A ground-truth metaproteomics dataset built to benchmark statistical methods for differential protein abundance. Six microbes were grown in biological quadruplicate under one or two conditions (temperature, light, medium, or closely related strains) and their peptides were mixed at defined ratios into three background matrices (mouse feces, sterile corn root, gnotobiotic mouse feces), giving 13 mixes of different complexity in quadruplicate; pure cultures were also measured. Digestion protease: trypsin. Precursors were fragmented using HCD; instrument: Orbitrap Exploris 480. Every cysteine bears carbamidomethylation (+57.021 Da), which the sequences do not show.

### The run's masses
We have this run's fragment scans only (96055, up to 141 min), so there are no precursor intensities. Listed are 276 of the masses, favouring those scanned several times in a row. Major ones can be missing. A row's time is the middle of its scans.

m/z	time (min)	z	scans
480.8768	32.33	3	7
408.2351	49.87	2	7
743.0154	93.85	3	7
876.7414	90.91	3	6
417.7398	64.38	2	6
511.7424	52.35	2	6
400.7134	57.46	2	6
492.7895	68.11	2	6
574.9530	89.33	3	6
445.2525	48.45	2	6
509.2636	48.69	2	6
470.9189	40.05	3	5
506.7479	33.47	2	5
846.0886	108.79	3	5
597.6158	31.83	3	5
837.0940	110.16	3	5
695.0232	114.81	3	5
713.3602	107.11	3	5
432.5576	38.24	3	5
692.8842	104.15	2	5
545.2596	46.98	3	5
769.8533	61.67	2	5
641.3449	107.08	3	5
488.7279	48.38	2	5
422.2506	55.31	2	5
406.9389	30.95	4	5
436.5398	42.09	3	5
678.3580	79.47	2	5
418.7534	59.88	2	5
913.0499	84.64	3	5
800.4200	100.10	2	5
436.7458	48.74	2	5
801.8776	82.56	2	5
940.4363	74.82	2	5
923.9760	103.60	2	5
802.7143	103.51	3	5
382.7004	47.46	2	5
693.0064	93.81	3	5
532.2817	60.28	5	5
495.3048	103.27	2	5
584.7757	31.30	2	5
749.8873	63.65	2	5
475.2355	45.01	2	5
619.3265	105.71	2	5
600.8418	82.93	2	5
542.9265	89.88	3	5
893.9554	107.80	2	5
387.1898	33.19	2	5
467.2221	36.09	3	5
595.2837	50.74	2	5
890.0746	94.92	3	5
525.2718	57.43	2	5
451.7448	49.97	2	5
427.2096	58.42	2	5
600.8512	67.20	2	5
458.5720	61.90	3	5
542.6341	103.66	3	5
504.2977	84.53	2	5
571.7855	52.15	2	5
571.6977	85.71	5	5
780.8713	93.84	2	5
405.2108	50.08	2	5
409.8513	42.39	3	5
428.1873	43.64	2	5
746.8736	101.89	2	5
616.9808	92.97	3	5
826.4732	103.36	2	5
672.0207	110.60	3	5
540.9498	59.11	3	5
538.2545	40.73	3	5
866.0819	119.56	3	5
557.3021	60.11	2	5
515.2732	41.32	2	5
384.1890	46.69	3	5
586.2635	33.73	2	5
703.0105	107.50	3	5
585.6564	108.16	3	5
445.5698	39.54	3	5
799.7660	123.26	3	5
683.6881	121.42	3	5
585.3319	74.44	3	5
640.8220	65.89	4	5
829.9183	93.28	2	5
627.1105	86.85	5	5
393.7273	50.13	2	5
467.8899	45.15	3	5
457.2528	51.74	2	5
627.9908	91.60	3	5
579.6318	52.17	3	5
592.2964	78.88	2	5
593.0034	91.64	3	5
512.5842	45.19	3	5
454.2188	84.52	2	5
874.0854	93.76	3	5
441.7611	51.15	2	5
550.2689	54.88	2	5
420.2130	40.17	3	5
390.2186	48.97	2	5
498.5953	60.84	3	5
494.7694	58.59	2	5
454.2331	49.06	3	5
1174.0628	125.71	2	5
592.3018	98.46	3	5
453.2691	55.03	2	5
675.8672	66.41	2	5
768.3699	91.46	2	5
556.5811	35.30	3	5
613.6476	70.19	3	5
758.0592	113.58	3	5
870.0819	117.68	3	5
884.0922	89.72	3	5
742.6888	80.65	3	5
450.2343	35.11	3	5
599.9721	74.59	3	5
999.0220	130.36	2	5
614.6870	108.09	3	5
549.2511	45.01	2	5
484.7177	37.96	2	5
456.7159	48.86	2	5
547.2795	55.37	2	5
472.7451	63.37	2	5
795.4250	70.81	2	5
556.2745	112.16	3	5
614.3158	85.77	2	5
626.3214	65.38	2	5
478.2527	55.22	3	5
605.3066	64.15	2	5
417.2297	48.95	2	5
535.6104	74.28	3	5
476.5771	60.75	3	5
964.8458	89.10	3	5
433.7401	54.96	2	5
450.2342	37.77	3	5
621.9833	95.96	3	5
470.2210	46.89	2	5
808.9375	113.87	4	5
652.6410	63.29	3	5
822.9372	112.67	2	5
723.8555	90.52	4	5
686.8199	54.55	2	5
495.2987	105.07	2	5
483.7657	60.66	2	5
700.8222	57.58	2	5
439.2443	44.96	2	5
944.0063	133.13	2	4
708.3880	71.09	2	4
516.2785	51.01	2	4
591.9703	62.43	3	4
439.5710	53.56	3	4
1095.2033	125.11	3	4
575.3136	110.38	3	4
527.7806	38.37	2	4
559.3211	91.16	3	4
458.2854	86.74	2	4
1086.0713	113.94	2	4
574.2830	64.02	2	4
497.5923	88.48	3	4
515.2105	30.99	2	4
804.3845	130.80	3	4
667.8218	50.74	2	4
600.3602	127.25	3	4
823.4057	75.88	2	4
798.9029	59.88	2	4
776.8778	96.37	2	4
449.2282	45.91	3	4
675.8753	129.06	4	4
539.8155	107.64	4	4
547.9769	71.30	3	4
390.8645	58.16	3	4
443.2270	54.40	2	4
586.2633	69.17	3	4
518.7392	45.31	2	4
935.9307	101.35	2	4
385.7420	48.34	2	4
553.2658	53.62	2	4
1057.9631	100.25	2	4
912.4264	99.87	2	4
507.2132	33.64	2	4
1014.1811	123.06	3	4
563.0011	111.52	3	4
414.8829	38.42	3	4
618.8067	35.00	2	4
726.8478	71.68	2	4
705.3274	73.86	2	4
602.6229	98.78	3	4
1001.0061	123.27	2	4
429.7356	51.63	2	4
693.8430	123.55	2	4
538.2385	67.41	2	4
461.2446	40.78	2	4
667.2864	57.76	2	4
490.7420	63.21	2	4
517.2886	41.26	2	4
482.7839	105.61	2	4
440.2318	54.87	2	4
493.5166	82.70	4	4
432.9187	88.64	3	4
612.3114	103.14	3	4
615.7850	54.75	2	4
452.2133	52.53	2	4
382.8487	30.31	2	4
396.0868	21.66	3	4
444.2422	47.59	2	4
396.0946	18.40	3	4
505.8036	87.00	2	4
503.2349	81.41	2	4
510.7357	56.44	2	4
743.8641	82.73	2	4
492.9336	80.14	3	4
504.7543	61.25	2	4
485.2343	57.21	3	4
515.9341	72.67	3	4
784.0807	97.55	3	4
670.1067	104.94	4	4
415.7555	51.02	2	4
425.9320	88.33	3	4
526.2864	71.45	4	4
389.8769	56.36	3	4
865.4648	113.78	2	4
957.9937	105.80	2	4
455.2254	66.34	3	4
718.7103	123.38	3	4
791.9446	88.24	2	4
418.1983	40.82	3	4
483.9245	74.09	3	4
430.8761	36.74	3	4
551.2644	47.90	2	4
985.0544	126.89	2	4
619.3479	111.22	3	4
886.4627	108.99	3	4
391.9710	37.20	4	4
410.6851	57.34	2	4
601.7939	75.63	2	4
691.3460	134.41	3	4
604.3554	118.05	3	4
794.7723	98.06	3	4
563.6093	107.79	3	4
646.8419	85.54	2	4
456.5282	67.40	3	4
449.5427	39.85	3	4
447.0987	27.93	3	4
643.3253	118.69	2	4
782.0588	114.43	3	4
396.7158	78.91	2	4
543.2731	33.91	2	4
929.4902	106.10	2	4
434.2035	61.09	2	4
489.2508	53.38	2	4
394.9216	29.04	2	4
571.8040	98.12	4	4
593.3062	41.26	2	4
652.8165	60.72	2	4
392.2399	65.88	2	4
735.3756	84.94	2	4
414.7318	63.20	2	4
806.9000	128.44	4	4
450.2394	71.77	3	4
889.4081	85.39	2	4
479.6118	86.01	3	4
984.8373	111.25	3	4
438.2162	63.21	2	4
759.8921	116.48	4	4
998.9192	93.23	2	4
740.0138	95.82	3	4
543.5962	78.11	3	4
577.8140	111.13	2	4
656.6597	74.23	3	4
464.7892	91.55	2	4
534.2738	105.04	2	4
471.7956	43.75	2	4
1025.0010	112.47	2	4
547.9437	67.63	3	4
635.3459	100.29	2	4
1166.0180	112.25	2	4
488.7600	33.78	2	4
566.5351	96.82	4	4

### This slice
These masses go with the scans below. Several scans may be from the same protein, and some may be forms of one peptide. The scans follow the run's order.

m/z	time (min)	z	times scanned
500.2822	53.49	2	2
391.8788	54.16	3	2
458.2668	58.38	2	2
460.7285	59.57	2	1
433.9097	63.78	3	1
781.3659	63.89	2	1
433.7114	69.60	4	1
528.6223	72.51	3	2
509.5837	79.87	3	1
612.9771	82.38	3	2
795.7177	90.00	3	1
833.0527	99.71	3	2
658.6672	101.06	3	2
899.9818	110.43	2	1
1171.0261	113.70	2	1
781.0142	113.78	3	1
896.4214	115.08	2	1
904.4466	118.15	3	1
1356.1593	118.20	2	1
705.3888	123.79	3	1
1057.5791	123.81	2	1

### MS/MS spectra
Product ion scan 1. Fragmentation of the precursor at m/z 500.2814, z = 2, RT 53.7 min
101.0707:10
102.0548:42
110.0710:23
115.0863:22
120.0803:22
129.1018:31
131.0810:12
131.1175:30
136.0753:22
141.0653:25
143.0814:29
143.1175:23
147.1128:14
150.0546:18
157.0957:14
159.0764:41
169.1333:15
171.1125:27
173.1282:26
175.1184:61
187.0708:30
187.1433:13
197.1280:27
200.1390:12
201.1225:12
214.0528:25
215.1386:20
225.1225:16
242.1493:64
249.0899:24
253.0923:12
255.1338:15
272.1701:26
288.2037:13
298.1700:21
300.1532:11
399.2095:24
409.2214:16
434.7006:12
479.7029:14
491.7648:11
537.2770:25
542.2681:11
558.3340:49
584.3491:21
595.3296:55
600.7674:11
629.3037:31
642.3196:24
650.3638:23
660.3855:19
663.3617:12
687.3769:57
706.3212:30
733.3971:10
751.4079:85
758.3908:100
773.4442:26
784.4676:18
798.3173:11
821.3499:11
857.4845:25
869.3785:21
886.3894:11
Leading candidate: AAVAEGVNLR (0.99)
Protein: Glycine dehydrogenase (decarboxylating) (gcvP, Q1MG62, Rhizobium johnstonii)
Peak annotations:
102.0548 → imm. E
115.0863 → a2
143.0814 → b2
175.1184 → y1
242.1493 → b3
288.2037 → y2
300.1532 → internal VAE
491.7648 → prec-NH3++
558.3340 → y5
687.3769 → y6
857.4845 → y8
Apparently also in the isolation window: TM(+15.99)TLQSFR (2+), giving b2 249.0899, y3 409.2214, y4 537.2770, y5 650.3638, y6 751.4079

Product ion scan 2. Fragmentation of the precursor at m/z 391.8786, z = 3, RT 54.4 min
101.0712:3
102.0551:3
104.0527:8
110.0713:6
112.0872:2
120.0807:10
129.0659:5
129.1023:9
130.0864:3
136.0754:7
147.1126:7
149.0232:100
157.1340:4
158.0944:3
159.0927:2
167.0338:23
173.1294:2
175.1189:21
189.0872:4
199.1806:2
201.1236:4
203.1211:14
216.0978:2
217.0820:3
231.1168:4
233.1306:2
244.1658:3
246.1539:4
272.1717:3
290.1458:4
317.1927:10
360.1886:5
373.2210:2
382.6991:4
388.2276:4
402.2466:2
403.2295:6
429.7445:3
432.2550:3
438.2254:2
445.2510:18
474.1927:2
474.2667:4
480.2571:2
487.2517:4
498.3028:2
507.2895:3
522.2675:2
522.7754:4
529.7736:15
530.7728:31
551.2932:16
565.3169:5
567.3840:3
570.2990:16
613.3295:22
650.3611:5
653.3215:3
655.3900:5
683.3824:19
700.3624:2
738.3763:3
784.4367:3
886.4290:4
Leading candidate: LSDRDLALDR (0.99)
Protein: Glycine dehydrogenase (decarboxylating) (gcvP, Q1MG62, Rhizobium johnstonii)
Peak annotations:
112.0872 → imm. R-NH3
158.0944 → y1-NH3
173.1294 → a2
175.1189 → y1
201.1236 → b2
290.1458 → y2
403.2295 → y3
429.7445 → y7++
474.2667 → y4
487.2517 → y8++
530.7728 → y9++
700.3624 → b6
Apparently also in the isolation window: IRVEDIGAAAR (3+), giving y2 246.1539, y3 317.1927, y4 388.2276, y5 445.2510, b4 498.3028, b5 613.3295

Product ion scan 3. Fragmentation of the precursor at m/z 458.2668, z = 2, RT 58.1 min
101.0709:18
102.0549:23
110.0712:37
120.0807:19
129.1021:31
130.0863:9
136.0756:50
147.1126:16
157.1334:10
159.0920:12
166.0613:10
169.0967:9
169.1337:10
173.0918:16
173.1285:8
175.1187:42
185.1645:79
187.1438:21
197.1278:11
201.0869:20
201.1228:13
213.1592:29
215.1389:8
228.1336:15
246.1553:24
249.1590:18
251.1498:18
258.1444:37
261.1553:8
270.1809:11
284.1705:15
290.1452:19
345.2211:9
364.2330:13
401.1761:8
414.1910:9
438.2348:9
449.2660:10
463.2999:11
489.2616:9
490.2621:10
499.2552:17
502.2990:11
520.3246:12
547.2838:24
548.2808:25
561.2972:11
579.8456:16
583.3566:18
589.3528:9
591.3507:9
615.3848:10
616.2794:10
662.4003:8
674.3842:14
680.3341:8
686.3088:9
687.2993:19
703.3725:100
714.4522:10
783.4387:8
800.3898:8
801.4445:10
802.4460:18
Leading candidate: LVGVSVDAR (0.98)
Protein: Glycine dehydrogenase (decarboxylating) (gcvP, Q1MG62, Rhizobium johnstonii)
Peak annotations:
175.1187 → y1
185.1645 → a2
213.1592 → b2
246.1553 → y2
270.1809 → b3
547.2838 → y5
703.3725 → y7
802.4460 → y8
Apparently also in the isolation window: LHLVQAESLVHK (3+), giving y1 147.1126, b2 251.1498, y2 284.1705, b3 364.2330, b4 463.2999, y5 583.3566, b6 662.4003, y7 783.4387

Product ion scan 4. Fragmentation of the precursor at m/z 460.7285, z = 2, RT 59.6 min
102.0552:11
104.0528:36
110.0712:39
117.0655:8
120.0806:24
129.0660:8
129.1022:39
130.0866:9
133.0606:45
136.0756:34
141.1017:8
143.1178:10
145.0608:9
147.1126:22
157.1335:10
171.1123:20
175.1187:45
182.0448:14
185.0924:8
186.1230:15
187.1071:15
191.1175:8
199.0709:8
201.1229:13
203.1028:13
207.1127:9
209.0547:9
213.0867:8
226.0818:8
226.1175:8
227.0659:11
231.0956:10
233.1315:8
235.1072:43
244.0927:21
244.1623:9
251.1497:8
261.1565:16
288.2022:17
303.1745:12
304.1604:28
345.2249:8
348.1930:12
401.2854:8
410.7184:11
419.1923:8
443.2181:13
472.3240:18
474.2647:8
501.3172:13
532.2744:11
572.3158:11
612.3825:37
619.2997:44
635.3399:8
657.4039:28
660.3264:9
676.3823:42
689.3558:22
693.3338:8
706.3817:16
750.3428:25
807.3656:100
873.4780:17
Leading candidate: IGMSLDER (0.50) / LGMSLDER (0.50)
The sequence fits with Ile and with Leu.
Protein: Glycine dehydrogenase (decarboxylating) (gcvP, Q1MG62, Rhizobium johnstonii)
Peak annotations for the first candidate:
102.0552 → imm. E
104.0528 → imm. M
143.1178 → a2
171.1123 → b2
175.1187 → y1
304.1604 → y2
419.1923 → y3
532.2744 → y4
619.2997 → y5
750.3428 → y6
807.3656 → y7

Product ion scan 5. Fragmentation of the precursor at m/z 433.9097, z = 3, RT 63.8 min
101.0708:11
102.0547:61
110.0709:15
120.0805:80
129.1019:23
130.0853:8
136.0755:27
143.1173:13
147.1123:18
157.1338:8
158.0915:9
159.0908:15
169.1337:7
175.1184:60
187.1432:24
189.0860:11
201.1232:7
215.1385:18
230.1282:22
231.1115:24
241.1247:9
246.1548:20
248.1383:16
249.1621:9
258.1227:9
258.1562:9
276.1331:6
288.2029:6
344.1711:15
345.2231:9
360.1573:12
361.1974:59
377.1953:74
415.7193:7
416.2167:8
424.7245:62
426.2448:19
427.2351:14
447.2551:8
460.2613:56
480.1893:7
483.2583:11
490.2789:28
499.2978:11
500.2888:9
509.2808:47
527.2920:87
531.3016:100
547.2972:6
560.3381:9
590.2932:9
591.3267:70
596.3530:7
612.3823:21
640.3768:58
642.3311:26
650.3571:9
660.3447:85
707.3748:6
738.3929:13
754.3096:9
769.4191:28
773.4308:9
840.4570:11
Leading candidate: TRPATLEAVWR (0.99)
Protein: Glycine dehydrogenase (decarboxylating) (gcvP, Q1MG62, Rhizobium johnstonii)
Peak annotations:
102.0547 → imm. E
158.0915 → y1-NH3
159.0908 → imm. W
175.1184 → y1
187.1432 → internal TL-CO
215.1385 → internal TL
258.1562 → b2
344.1711 → y2-NH3
361.1974 → y2
426.2448 → b4
460.2613 → y3
499.2978 → a5
509.2808 → b5-H2O
527.2920 → b5
531.3016 → y4
591.3267 → y10-NH3++
612.3823 → a6
640.3768 → b6
642.3311 → y5-H2O
650.3571 → prec++
660.3447 → y5
769.4191 → b7
773.4308 → y6
840.4570 → b8

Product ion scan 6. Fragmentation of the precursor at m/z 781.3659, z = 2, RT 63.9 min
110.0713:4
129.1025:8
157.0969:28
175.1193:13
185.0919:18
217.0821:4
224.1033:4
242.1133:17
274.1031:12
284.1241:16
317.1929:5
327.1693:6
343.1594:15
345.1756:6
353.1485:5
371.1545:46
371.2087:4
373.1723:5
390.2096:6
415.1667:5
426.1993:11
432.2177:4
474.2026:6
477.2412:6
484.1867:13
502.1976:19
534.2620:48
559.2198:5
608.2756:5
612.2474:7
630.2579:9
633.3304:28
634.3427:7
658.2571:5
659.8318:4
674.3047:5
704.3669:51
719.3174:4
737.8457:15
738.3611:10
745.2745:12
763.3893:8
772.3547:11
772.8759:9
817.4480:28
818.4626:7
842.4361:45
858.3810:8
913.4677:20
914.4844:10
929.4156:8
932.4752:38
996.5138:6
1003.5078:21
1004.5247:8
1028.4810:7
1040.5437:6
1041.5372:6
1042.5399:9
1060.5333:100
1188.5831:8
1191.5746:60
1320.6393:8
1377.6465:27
Leading candidate: SPGEMGADIAVGSSQR (0.99)
Protein: Glycine dehydrogenase (decarboxylating) (gcvP, Q1MG62, Rhizobium johnstonii)
Peak annotations:
157.0969 → a2
175.1193 → y1
185.0919 → b2
224.1033 → b3-H2O
242.1133 → b3
284.1241 → internal PGE
343.1594 → a4
353.1485 → b4-H2O
371.1545 → b4
390.2096 → y3
415.1667 → internal PGEM
474.2026 → a5
477.2412 → y4
484.1867 → b5-H2O
502.1976 → b5
534.2620 → y5
559.2198 → b6
612.2474 → b7-H2O
630.2579 → b7
633.3304 → y6
704.3669 → y7
737.8457 → y15++
745.2745 → b8
772.3547 → prec-H2O++
817.4480 → y8
858.3810 → b9
914.4844 → y9-H2O
929.4156 → b10
932.4752 → y9
1003.5078 → y10
1028.4810 → b11
1042.5399 → y11-H2O
1060.5333 → y11
1191.5746 → y12
1320.6393 → y13
1377.6465 → y14

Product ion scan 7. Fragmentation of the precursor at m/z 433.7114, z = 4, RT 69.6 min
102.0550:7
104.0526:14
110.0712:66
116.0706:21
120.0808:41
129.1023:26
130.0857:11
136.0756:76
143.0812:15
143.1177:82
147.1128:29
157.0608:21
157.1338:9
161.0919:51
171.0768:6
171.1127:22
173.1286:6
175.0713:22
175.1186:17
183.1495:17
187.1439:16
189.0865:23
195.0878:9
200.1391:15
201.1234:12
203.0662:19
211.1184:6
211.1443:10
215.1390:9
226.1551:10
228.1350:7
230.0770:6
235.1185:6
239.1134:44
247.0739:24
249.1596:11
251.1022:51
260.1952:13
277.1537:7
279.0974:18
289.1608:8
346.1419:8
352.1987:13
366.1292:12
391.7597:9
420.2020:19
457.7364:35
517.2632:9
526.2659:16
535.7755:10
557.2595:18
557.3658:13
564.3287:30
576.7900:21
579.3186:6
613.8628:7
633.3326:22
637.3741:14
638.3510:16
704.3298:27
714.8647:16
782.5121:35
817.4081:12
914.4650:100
Leading candidate: TSDYLTHPIFHMNR (0.99)
Protein: Glycine dehydrogenase (decarboxylating) (gcvP, Q1MG62, Rhizobium johnstonii)
Peak annotations:
104.0526 → imm. M
110.0712 → imm. H
120.0808 → imm. F
136.0756 → imm. Y
161.0919 → a2
171.0768 → b2-H2O
175.0713 → internal SD-CO
175.1186 → y1
183.1495 → internal PI-CO
187.1439 → internal LT-CO
189.0865 → b2
203.0662 → internal SD
211.1184 → internal TH-CO
211.1443 → internal PI
215.1390 → internal LT
235.1185 → internal HP
239.1134 → internal TH
249.1596 → internal YL-CO
251.1022 → internal DY-CO
277.1537 → internal YL
279.0974 → internal DY
289.1608 → y2
352.1987 → internal LTH
366.1292 → internal SDY
420.2020 → y3
457.7364 → y7++
526.2659 → y8++
557.2595 → y4
576.7900 → y9++
633.3326 → y10++
704.3298 → y5
714.8647 → y11++
817.4081 → y6
914.4650 → y7

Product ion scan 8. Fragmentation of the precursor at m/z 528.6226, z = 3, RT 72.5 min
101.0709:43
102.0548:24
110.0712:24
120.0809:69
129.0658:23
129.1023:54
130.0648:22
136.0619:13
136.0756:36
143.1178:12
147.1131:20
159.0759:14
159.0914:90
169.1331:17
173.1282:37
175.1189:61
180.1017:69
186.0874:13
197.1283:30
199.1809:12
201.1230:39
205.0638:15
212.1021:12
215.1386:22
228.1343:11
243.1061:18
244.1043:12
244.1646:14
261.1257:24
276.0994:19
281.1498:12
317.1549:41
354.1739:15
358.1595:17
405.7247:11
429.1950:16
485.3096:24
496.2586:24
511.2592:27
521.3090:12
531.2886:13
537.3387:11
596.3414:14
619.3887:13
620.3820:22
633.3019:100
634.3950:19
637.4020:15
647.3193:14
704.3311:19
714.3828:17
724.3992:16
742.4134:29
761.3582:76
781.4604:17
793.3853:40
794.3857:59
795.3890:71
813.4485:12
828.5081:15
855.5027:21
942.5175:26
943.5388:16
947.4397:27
Leading candidate: QKAPLVWGAPMTER (0.75)
Protein: Glycine dehydrogenase (decarboxylating) (gcvP, Q1MG62, Rhizobium johnstonii), if the peptide is right
Peak annotations:
101.0709 → a1
102.0548 → imm. E
120.0809 → b2-H2O++
159.0914 → imm. W
175.1189 → y1
317.1549 → y5++
521.3090 → b5-NH3
619.3887 → b6-H2O
620.3820 → b6-NH3
633.3019 → y5
637.4020 → b6
761.3582 → y7
947.4397 → y8

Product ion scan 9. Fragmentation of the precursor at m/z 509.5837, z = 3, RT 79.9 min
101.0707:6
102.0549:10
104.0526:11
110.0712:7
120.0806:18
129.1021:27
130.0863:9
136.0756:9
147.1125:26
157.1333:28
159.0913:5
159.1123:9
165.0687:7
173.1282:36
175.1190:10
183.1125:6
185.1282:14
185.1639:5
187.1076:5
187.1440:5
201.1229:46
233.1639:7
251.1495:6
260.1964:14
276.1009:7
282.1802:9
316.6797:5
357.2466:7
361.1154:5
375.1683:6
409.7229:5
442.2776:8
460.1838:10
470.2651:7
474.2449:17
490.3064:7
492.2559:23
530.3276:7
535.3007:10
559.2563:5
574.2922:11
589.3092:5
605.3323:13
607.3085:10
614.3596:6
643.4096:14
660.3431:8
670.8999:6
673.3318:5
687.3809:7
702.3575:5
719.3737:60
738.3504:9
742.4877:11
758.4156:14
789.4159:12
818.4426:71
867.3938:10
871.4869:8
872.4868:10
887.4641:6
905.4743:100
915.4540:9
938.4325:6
Leading candidate: HIGPSPAEMTDMLK (0.99)
Protein: Glycine dehydrogenase (decarboxylating) (gcvP, Q1MG62, Rhizobium johnstonii)
Peak annotations:
102.0549 → imm. E
104.0526 → imm. M
110.0712 → imm. H
129.1021 → y1-H2O
130.0863 → y1-NH3
147.1125 → y1
251.1495 → b2
260.1964 → y2
474.2449 → b5-H2O
492.2559 → b5
589.3092 → b6
607.3085 → y5
660.3431 → b7
738.3504 → y6
867.3938 → y7
938.4325 → y8
Apparently also in the isolation window: LSVNDMVIK (2+), giving b2 201.1229, y4 490.3064, y5 605.3323, y6 719.3737, y7 818.4426, y8 905.4743

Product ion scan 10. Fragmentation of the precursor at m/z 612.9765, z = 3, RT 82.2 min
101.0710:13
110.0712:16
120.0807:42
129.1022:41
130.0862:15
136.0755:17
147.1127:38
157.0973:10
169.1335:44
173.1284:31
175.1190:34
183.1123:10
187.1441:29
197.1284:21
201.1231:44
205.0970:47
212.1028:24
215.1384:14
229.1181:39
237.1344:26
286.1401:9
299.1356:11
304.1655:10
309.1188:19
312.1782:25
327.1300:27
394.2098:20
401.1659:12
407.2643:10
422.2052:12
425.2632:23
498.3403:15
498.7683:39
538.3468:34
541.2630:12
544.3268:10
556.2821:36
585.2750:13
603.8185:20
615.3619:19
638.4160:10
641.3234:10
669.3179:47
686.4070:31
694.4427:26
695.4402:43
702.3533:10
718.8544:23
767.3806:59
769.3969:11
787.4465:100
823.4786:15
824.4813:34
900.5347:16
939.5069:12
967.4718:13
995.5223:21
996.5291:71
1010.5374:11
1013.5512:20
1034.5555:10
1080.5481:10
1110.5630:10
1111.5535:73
Leading candidate: FGVPVGYGGPHAAYM(+15.99)AVK (0.85)
Peak annotations:
110.0712 → imm. H
120.0807 → imm. F
129.1022 → y1-H2O
130.0862 → y1-NH3
136.0755 → imm. Y
147.1127 → y1
205.0970 → b2
212.1028 → internal GGP
304.1655 → b3
669.3179 → y13++
718.8544 → y14++
767.3806 → y15++
769.3969 → y7
939.5069 → y9-CH4SO
996.5291 → y10-CH4SO

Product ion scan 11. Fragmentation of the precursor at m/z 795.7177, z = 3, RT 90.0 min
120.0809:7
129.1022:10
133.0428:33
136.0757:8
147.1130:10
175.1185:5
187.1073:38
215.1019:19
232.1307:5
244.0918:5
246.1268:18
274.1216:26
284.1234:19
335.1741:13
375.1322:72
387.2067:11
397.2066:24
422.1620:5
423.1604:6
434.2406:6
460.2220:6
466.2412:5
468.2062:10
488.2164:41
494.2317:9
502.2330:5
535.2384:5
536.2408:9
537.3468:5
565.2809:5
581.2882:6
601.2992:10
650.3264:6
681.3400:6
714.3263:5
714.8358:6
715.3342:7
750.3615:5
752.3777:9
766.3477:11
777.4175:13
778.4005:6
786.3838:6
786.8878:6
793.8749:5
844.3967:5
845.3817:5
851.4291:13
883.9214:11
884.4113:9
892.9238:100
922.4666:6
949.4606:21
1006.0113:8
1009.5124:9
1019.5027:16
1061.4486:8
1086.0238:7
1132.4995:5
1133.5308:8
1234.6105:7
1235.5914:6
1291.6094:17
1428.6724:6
Leading candidate: DVCLIPTSAHGTNPASAQMVGMK (0.99)
Protein: Glycine dehydrogenase (decarboxylating) (gcvP, Q1MG62, Rhizobium johnstonii)
Peak annotations:
129.1022 → y1-H2O
133.0428 → imm. C(cam)
147.1130 → y1
187.1073 → a2
215.1019 → b2
246.1268 → internal CL-CO
274.1216 → internal CL
335.1741 → y3
375.1322 → b3
387.2067 → internal CLI
434.2406 → y4
460.2220 → a4
488.2164 → b4
494.2317 → internal PTSAH
565.2809 → y5
601.2992 → b5
714.8358 → y14++
715.3342 → y14++ isotope
750.3615 → y15++
793.8749 → y16++
844.3967 → y17++
883.9214 → y18-H2O++
884.4113 → y18-NH3++
892.9238 → y18++
949.4606 → y19++
1006.0113 → y20++
1019.5027 → y10
1086.0238 → y21++
1133.5308 → y11
1234.6105 → y12
1291.6094 → y13
1428.6724 → y14

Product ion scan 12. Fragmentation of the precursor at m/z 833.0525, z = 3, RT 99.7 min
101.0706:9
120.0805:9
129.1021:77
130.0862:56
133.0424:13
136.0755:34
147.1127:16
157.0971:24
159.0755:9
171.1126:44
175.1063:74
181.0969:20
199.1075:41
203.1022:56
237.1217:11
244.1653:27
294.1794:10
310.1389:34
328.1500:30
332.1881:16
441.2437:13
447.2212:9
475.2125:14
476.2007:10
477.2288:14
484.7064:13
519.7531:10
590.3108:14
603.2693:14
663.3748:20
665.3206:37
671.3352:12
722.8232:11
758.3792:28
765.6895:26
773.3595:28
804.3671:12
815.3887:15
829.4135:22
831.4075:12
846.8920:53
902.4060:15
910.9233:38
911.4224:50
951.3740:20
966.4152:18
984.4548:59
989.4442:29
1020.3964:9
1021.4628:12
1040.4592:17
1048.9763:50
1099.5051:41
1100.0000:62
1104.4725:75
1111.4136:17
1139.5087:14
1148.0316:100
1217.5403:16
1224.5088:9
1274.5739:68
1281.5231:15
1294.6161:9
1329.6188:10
Leading candidate: TTPTEFQFTDYQPYDFANRR (0.99)
Protein: Glycine dehydrogenase (decarboxylating) (gcvP, Q1MG62, Rhizobium johnstonii)
Peak annotations:
101.0706 → imm. Q
120.0805 → imm. F
136.0755 → imm. Y
175.1063 → a2
203.1022 → b2
310.1389 → internal PTE-H2O
328.1500 → internal PTE
332.1881 → y5++
519.7531 → y8++
663.3748 → y5
665.3206 → y10++
722.8232 → y11++
765.6895 → y18+++
773.3595 → y12++
846.8920 → y13++
902.4060 → y14-NH3++
910.9233 → y14++
911.4224 → y14++ isotope
984.4548 → y15++
1040.4592 → y16-NH3++
1048.9763 → y16++
1099.5051 → y17++
1100.0000 → y17++ isotope
1139.5087 → y18-NH3++
1148.0316 → y18++
1329.6188 → y10
Apparently also in the isolation window: AGYKPGDDM(+15.99)CLGLDCASTEFFK (3+), giving y1 147.1127, y2 294.1794, y5 671.3352, y7 829.4135, y8 989.4442, y9 1104.4725, b10 1111.4136, b11 1224.5088, y11 1274.5739, b12 1281.5231

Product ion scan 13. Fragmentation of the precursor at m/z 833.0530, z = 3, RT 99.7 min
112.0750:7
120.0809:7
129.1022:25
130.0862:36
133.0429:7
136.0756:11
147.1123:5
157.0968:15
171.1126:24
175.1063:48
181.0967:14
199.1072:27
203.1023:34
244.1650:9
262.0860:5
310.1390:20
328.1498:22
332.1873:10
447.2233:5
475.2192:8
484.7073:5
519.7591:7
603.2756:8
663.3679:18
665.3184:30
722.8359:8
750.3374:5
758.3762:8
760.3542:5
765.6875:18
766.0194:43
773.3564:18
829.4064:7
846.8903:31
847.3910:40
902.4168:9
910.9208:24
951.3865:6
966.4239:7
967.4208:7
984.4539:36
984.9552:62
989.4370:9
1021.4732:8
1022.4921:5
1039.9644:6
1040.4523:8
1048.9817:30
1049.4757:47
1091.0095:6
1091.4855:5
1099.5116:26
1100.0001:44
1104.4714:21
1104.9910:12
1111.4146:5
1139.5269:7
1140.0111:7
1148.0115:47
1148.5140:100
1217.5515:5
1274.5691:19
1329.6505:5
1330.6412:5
The same precursor as scan 12 and at about the same time. Recurring here: scan 12's y10++, y11++, y12++, y13++, y14++, y15++, y16++ and y18+++.
Leading candidate: TTPTEFQFTDYQPYDFANRR (0.99)
Protein: Glycine dehydrogenase (decarboxylating) (gcvP, Q1MG62, Rhizobium johnstonii)
Peak annotations:
120.0809 → imm. F
136.0756 → imm. Y
175.1063 → a2
203.1023 → b2
310.1390 → internal PTE-H2O
328.1498 → internal PTE
332.1873 → y5++
475.2192 → internal PTEF
519.7591 → y8++
603.2756 → internal PTEFQ
663.3679 → y5
665.3184 → y10++
722.8359 → y11++
765.6875 → y18+++
766.0194 → y18+++ isotope
773.3564 → y12++
846.8903 → y13++
847.3910 → y13++ isotope
910.9208 → y14++
984.4539 → y15++
984.9552 → y15++ isotope
1039.9644 → y16-H2O++
1040.4523 → y16-NH3++
1048.9817 → y16++
1049.4757 → y16++ isotope
Apparently also in the isolation window: AGYKPGDDM(+15.99)CLGLDCASTEFFK (3+), giving y1 147.1123, y6 758.3762, y7 829.4064, b9 951.3865, y8 989.4370, y9 1104.4714, b10 1111.4146, y10 1217.5515, y11 1274.5691

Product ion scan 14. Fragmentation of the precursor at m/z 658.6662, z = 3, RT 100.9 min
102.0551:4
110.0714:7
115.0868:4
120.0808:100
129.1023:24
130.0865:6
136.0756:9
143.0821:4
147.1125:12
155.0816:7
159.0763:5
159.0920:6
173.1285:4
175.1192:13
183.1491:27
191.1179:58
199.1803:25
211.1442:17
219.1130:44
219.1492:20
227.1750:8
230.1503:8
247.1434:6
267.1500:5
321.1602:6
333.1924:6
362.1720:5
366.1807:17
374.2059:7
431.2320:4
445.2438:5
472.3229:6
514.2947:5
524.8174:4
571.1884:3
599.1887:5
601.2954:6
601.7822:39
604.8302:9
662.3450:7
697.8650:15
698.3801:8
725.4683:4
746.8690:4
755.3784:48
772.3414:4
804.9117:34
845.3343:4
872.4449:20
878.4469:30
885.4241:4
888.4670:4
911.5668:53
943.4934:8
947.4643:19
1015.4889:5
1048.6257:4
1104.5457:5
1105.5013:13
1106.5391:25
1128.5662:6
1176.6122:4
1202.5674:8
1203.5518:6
Leading candidate: AFFVDADCHPQTIALIR (0.99)
Protein: Glycine dehydrogenase (decarboxylating) (gcvP, Q1MG62, Rhizobium johnstonii)
Peak annotations:
110.0714 → imm. H
120.0808 → imm. F
175.1192 → y1
191.1179 → a2
199.1803 → internal LI-CO
219.1130 → b2
219.1492 → internal FV-CO
227.1750 → internal LI
247.1434 → internal FV
362.1720 → internal FVD
366.1807 → b3
472.3229 → y4
524.8174 → y9++
604.8302 → y10++
662.3450 → y11++
697.8650 → y12++
746.8690 → y13-NH3++
755.3784 → y13++
804.9117 → y14++
878.4469 → y15++
911.5668 → y8
1048.6257 → y9

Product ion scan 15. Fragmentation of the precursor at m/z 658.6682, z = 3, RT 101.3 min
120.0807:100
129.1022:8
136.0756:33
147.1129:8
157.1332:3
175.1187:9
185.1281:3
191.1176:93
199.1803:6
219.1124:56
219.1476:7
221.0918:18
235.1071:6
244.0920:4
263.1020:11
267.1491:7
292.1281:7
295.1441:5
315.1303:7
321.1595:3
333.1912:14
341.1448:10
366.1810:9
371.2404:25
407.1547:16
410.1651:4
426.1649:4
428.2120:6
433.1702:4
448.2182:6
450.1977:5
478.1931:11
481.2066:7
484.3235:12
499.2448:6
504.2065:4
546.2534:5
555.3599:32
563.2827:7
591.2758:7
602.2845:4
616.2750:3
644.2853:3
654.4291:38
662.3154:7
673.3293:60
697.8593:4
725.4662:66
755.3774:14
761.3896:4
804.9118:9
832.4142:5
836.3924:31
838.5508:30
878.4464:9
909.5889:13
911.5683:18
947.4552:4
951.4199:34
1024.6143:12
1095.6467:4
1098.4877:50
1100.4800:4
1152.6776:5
Same precursor as scan 14 and at about the same time. Recurring here: that scan's b2, b3, y1, y8, y12++, y13++, y14++ and y15++.
Leading candidate: AFFVDADCHPQTIALIR (0.90)
Protein: Glycine dehydrogenase (decarboxylating) (gcvP, Q1MG62, Rhizobium johnstonii)
Peak annotations:
120.0807 → imm. F
175.1187 → y1
191.1176 → a2
219.1124 → b2
366.1810 → b3
697.8593 → y12++
755.3774 → y13++
804.9118 → y14++
878.4464 → y15++
911.5683 → y8
Apparently also in the isolation window: YGADALAVAIPVR (2+), giving b2 221.0918, b3 292.1281, y3 371.2404, b4 407.1547, b5 478.1931, y4 484.3235, y5 555.3599, b6 591.2758, y6 654.4291, b7 662.3154, y7 725.4662, b9 832.4142, y8 838.5508, y9 909.5889, y10 1024.6143, y11 1095.6467, y12 1152.6776

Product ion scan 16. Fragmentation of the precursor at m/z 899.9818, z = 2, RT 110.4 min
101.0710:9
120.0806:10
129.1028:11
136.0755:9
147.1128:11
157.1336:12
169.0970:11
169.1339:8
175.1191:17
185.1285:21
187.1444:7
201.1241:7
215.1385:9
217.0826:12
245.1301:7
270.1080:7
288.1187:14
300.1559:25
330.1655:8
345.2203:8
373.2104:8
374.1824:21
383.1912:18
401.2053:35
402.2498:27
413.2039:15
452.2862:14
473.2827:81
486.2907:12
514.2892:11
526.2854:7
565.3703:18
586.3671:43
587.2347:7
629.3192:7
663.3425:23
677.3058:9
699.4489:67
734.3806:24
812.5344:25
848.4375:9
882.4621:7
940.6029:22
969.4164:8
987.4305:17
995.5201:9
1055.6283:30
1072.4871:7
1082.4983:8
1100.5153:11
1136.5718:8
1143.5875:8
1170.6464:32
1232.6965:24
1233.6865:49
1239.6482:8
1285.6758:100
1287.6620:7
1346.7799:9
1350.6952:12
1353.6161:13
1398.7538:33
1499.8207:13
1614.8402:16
Leading candidate: IADTLDDDQILIAGAVR (0.99)
Protein: Apolipoprotein N-acyltransferase (int, Q1MMC0, Rhizobium johnstonii)
Peak annotations:
101.0710 → imm. Q
157.1336 → a2
175.1191 → y1
185.1285 → b2
187.1444 → internal TL-CO
215.1385 → internal TL
217.0826 → internal DT
270.1080 → internal ADT-H2O
288.1187 → internal ADT
300.1559 → b3
330.1655 → internal DTL
345.2203 → y3
373.2104 → a4
383.1912 → b4-H2O
401.2053 → b4
402.2498 → y4
473.2827 → y5
486.2907 → a5
514.2892 → b5
586.3671 → y6
629.3192 → b6
699.4489 → y7
812.5344 → y8
940.6029 → y9
969.4164 → b9-H2O
987.4305 → b9
1055.6283 → y10
1082.4983 → b10-H2O
1100.5153 → b10
1170.6464 → y11
1285.6758 → y12
1398.7538 → y13
1499.8207 → y14
1614.8402 → y15

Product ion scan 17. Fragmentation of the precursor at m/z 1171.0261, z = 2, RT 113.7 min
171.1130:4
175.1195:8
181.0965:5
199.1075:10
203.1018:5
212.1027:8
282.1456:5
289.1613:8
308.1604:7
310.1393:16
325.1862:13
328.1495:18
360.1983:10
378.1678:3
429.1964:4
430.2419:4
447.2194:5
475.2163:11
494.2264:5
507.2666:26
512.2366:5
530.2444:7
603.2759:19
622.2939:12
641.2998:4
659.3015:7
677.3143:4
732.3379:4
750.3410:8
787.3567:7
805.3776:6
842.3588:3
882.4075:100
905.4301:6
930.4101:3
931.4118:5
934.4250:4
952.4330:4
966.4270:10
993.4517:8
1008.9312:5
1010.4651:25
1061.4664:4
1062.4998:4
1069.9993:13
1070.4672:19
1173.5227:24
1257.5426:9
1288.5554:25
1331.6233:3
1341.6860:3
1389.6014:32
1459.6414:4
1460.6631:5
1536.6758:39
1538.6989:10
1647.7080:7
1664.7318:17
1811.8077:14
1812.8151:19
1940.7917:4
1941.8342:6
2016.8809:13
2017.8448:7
Compared with scan 12, this peptide measures about 156.10 Da lighter. Recurring here: scan 12's b2. Shifted by that mass: scan 12's y5 to 507.2666 (y4 here), y10 to 1173.5227 (y9 here).
Leading candidate: TTPTEFQFTDYQPYDFANR (0.99)
Protein: Glycine dehydrogenase (decarboxylating) (gcvP, Q1MG62, Rhizobium johnstonii)
Peak annotations:
171.1130 → internal TP-CO
175.1195 → y1
181.0965 → internal TP-H2O
199.1075 → internal TP
203.1018 → b2
282.1456 → b3-H2O
289.1613 → y2
310.1393 → internal PTE-H2O
328.1495 → internal PTE
360.1983 → y3
378.1678 → internal TEF
429.1964 → internal TPTE
475.2163 → internal PTEF
507.2666 → y4
512.2366 → b5-H2O
530.2444 → b5
603.2759 → internal PTEFQ
622.2939 → y5
659.3015 → b6-H2O
677.3143 → b6
750.3410 → internal PTEFQF
787.3567 → b7-H2O
805.3776 → b7
882.4075 → y7
934.4250 → b8-H2O
952.4330 → b8
993.4517 → y8-NH3
1010.4651 → y8
1061.4664 → y17-NH3++
1173.5227 → y9
1288.5554 → y10
1389.6014 → y11
1459.6414 → b12
1536.6758 → y12
1647.7080 → y13-NH3
1664.7318 → y13
1811.8077 → y14
1812.8151 → y14 isotope

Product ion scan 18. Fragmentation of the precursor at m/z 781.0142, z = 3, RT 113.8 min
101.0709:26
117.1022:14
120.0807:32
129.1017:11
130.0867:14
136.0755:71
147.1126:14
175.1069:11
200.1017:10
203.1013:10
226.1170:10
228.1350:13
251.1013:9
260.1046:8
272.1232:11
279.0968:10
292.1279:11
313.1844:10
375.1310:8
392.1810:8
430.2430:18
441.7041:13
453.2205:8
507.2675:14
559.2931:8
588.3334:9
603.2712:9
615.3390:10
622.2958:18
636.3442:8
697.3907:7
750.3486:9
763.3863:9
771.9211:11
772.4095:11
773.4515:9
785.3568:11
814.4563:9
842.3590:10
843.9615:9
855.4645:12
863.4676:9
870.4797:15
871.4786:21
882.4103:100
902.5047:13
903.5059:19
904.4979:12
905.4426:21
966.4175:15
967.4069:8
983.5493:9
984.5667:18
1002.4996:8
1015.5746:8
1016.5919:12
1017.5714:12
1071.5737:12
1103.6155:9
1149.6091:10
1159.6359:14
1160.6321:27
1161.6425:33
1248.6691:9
The same neutral mass as scan 17, at another charge and at about the same time. The peaks in common include that scan's b2, y4, y5 and y7.
Leading candidate: TTPTEFQFTDYQPYDFANR (0.90)
Protein: Glycine dehydrogenase (decarboxylating) (gcvP, Q1MG62, Rhizobium johnstonii)
Peak annotations:
101.0709 → imm. Q
120.0807 → imm. F
136.0755 → imm. Y
175.1069 → a2
203.1013 → b2
441.7041 → y7++
507.2675 → y4
622.2958 → y5
750.3486 → internal PTEFQF
785.3568 → y6
882.4103 → y7

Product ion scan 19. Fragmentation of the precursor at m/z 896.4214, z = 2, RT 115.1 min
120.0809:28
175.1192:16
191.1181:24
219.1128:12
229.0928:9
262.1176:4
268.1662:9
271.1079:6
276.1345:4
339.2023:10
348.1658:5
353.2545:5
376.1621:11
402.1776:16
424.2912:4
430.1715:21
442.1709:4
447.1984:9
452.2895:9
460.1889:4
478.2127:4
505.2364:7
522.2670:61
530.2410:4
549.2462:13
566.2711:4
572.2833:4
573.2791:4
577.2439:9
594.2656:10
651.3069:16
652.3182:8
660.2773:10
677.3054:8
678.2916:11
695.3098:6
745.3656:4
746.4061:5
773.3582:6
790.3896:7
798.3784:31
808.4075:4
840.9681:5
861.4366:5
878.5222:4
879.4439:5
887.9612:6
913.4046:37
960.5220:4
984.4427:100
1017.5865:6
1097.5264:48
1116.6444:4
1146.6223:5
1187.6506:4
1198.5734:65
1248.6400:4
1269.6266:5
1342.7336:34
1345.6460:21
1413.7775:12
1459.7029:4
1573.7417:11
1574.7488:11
Leading candidate: AFGGNFTIADFEPSYR (0.99)
Protein: Glycine dehydrogenase (decarboxylating) (gcvP, Q1MG62, Rhizobium johnstonii)
Peak annotations:
120.0809 → imm. F
175.1192 → y1
191.1181 → a2
219.1128 → b2
229.0928 → internal GGN
262.1176 → internal NF
276.1345 → b3
376.1621 → internal FGGN
430.1715 → b5-NH3
447.1984 → b5
505.2364 → y4-NH3
522.2670 → y4
566.2711 → a6
577.2439 → b6-NH3
594.2656 → b6
651.3069 → y5
677.3054 → b7-H2O
678.2916 → b7-NH3
695.3098 → b7
790.3896 → b8-H2O
798.3784 → y6
879.4439 → b9
913.4046 → y7
984.4427 → y8
1097.5264 → y9
1198.5734 → y10
1345.6460 → y11
1573.7417 → y14
1574.7488 → y14 isotope

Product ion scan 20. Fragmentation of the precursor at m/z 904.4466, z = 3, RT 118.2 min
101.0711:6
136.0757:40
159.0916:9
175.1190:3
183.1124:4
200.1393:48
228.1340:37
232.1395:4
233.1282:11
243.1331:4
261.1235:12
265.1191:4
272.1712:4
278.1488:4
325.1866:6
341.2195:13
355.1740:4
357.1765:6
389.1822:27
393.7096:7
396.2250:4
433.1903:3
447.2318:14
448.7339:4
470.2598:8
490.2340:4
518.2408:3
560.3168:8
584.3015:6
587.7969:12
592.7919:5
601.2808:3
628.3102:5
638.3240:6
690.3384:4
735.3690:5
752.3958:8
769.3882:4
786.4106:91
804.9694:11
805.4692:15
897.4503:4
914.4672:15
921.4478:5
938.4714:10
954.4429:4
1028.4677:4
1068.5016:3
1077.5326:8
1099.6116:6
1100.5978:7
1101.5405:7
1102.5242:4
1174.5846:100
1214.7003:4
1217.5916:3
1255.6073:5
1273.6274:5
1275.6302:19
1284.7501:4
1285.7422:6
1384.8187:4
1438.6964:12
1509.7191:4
Leading candidate: NILENPAWYTAYTPYQPEISQGR (0.99)
Protein: Glycine dehydrogenase (decarboxylating) (gcvP, Q1MG62, Rhizobium johnstonii)
Peak annotations:
101.0711 → imm. Q
136.0757 → imm. Y
159.0916 → imm. W
175.1190 → y1
200.1393 → a2
228.1340 → b2
232.1395 → y2
233.1282 → internal PY-CO
243.1331 → internal LE
261.1235 → internal PY
265.1191 → internal YT
341.2195 → b3
355.1740 → internal PAW
357.1765 → internal LEN
389.1822 → internal PYQ
393.7096 → y7++
447.2318 → y4
448.7339 → y8-H2O++
470.2598 → b4
518.2408 → internal PAWY
560.3168 → y5
584.3015 → b5
587.7969 → y10++
638.3240 → y11++
735.3690 → b7-NH3
752.3958 → b7
769.3882 → y7-NH3
786.4106 → y7
897.4503 → y8-NH3
914.4672 → y8
921.4478 → b8-NH3
938.4714 → b8
1077.5326 → y9
1101.5405 → b9
1174.5846 → y10
1255.6073 → b11-H2O
1273.6274 → b11
1275.6302 → y11
1438.6964 → y12
1509.7191 → y13

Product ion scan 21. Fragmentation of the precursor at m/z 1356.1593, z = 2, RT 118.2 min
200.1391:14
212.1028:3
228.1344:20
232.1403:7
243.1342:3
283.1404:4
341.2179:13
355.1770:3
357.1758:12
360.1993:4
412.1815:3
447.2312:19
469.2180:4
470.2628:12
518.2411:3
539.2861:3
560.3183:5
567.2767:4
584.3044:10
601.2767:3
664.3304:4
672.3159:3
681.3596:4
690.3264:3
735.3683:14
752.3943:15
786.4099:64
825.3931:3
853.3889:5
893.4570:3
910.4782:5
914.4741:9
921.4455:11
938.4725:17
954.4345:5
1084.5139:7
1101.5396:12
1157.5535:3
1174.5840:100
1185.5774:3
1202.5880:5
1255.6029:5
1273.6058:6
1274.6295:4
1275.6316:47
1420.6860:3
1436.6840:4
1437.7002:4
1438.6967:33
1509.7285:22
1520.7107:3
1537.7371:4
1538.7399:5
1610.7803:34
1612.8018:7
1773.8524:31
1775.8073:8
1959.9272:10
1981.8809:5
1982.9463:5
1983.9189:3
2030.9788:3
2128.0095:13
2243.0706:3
The same neutral mass as scan 20, in a different charge state and at about the same time. Recurring here: that scan's y4, y5, y7, y8, y10, y11, y12 and y13.
Leading candidate: NILENPAWYTAYTPYQPEISQGR (0.99)
Protein: Glycine dehydrogenase (decarboxylating) (gcvP, Q1MG62, Rhizobium johnstonii)
Peak annotations:
200.1391 → a2
212.1028 → internal NP
228.1344 → b2
232.1403 → y2
243.1342 → internal LE
283.1404 → internal NPA
341.2179 → b3
355.1770 → internal PAW
357.1758 → internal LEN
360.1993 → y3
412.1815 → internal ENPA
447.2312 → y4
469.2180 → internal NPAW
470.2628 → b4
518.2411 → internal PAWY
560.3183 → y5
567.2767 → b5-NH3
584.3044 → b5
664.3304 → b6-NH3
681.3596 → b6
690.3264 → internal PAWYTA
735.3683 → b7-NH3
752.3943 → b7
786.4099 → y7
910.4782 → a8
914.4741 → y8
921.4455 → b8-NH3
938.4725 → b8
1084.5139 → b9-NH3
1101.5396 → b9
1157.5535 → y10-NH3
1174.5840 → y10
1202.5880 → b10
1255.6029 → b11-H2O
1275.6316 → y11
1420.6860 → y12-H2O
1436.6840 → b12
1438.6967 → y12
1509.7285 → y13
1520.7107 → b13-NH3
1537.7371 → b13
1538.7399 → b13 isotope
1610.7803 → y14
1773.8524 → y15
1959.9272 → y16
2030.9788 → y17
2128.0095 → y18

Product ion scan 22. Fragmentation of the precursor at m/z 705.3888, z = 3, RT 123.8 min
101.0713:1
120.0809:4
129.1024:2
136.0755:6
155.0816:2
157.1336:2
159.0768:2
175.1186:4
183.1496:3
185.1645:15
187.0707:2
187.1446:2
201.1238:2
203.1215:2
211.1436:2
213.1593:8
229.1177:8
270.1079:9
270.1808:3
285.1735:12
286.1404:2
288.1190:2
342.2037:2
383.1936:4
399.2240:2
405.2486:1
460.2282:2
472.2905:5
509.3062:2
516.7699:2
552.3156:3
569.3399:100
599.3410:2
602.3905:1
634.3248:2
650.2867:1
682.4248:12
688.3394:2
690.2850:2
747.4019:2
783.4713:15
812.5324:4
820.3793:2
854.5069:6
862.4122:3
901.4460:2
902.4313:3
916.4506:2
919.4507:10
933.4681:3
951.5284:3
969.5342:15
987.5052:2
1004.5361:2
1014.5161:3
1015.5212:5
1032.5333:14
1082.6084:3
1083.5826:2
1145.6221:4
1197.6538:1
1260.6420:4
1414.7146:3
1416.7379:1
Leading candidate: VIGYNSLDGLIDATLPPSIR (0.99)
Protein: Glycine dehydrogenase (decarboxylating) (gcvP, Q1MG62, Rhizobium johnstonii)
Peak annotations:
136.0755 → imm. Y
159.0768 → internal DA-CO
175.1186 → y1
183.1496 → internal LP-CO
185.1645 → a2
187.0707 → internal DA
201.1238 → internal SL
211.1436 → internal LP
213.1593 → b2
229.1177 → internal LD
270.1079 → internal DAT-H2O
270.1808 → b3
285.1735 → y5++
286.1404 → internal LDG
288.1190 → internal DAT
342.2037 → internal LID
399.2240 → internal LDGL
472.2905 → y4
552.3156 → y5-NH3
569.3399 → y5
634.3248 → b6
682.4248 → y6
747.4019 → b7
783.4713 → y7
854.5069 → y8
901.4460 → b9-H2O
902.4313 → b9-NH3
919.4507 → b9
951.5284 → y9-H2O
969.5342 → y9
1004.5361 → a10
1014.5161 → b10-H2O
1032.5333 → b10
1145.6221 → b11
1260.6420 → b12
1414.7146 → b14-H2O

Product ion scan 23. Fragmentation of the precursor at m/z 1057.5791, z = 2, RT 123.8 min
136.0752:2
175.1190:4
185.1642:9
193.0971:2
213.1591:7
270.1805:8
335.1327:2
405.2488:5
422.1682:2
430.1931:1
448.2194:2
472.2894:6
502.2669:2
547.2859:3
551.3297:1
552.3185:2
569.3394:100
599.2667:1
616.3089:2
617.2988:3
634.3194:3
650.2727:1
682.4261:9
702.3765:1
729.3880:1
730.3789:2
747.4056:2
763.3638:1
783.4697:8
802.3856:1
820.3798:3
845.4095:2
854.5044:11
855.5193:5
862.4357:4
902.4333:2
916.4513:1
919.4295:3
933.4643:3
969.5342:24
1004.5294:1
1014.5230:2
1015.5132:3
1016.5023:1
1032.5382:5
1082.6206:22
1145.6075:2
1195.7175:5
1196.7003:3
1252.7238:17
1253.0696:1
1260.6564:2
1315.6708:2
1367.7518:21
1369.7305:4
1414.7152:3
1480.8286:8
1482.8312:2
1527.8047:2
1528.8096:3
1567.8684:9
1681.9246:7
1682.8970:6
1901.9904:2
The same neutral mass as scan 22, in a different charge state and at about the same time. Shared peaks include scan 22's b12, y1, y4, y5, y6, y7, y8 and y9.
Leading candidate: VIGYNSLDGLIDATLPPSIR (0.99)
Protein: Glycine dehydrogenase (decarboxylating) (gcvP, Q1MG62, Rhizobium johnstonii)
Peak annotations:
136.0752 → imm. Y
175.1190 → y1
185.1642 → a2
213.1591 → b2
270.1805 → b3
335.1327 → internal GYN
422.1682 → internal GYNS
430.1931 → internal NSLD
448.2194 → internal IGYN
472.2894 → y4
547.2859 → b5
551.3297 → y5-H2O
552.3185 → y5-NH3
569.3394 → y5
616.3089 → b6-H2O
617.2988 → b6-NH3
634.3194 → b6
682.4261 → y6
729.3880 → b7-H2O
730.3789 → b7-NH3
747.4056 → b7
783.4697 → y7
845.4095 → b8-NH3
854.5044 → y8
862.4357 → b8
902.4333 → b9-NH3
969.5342 → y9
1014.5230 → b10-H2O
1015.5132 → b10-NH3
1032.5382 → b10
1082.6206 → y10
1145.6075 → b11
1195.7175 → y11
1252.7238 → y12
1260.6564 → b12
1367.7518 → y13
1414.7152 → b14-H2O
1480.8286 → y14
1527.8047 → b15-H2O
1528.8096 → b15-NH3
1567.8684 → y15
1681.9246 → y16
1901.9904 → y18

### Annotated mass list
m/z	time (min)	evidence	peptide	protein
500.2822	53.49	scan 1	AAVAEGVNLR	gcvP
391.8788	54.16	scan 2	LSDRDLALDR	gcvP
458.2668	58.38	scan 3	LVGVSVDAR	gcvP
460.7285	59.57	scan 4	IGMSLDER (I or L uncertain)	gcvP
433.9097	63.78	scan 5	TRPATLEAVWR	gcvP
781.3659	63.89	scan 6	SPGEMGADIAVGSSQR	gcvP
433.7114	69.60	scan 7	TSDYLTHPIFHMNR	gcvP
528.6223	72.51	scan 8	QKAPLVWGAPMTER (uncertain)	gcvP, if the peptide is right
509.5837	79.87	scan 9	HIGPSPAEMTDMLK	gcvP
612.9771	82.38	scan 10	FGVPVGYGGPHAAYM(+15.99)AVK	-
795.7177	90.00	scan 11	DVCLIPTSAHGTNPASAQMVGMK	gcvP
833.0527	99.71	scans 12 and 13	TTPTEFQFTDYQPYDFANRR	gcvP
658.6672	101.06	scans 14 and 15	AFFVDADCHPQTIALIR	gcvP
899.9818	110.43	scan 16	IADTLDDDQILIAGAVR	int
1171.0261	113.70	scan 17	TTPTEFQFTDYQPYDFANR	gcvP
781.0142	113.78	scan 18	TTPTEFQFTDYQPYDFANR	gcvP
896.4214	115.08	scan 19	AFGGNFTIADFEPSYR	gcvP
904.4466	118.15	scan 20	NILENPAWYTAYTPYQPEISQGR	gcvP
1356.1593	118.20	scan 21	NILENPAWYTAYTPYQPEISQGR	gcvP
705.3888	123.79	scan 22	VIGYNSLDGLIDATLPPSIR	gcvP
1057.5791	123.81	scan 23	VIGYNSLDGLIDATLPPSIR	gcvP

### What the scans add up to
- Scans 1, 2, 3, 4, 5, 6, 7, 9, 11, 12, 13, 14, 15, 17, 18, 19, 20, 21, 22 and 23: 15 peptides of Glycine dehydrogenase (decarboxylating) (gcvP, Q1MG62, Rhizobium johnstonii). These scans cover residues 2-55, 105-127, 175-191, 260-275, 304-312, 408-417, 424-458, 466-479, 491-500 and 592-614 of its 954 residues. Scan 8 may belong here too.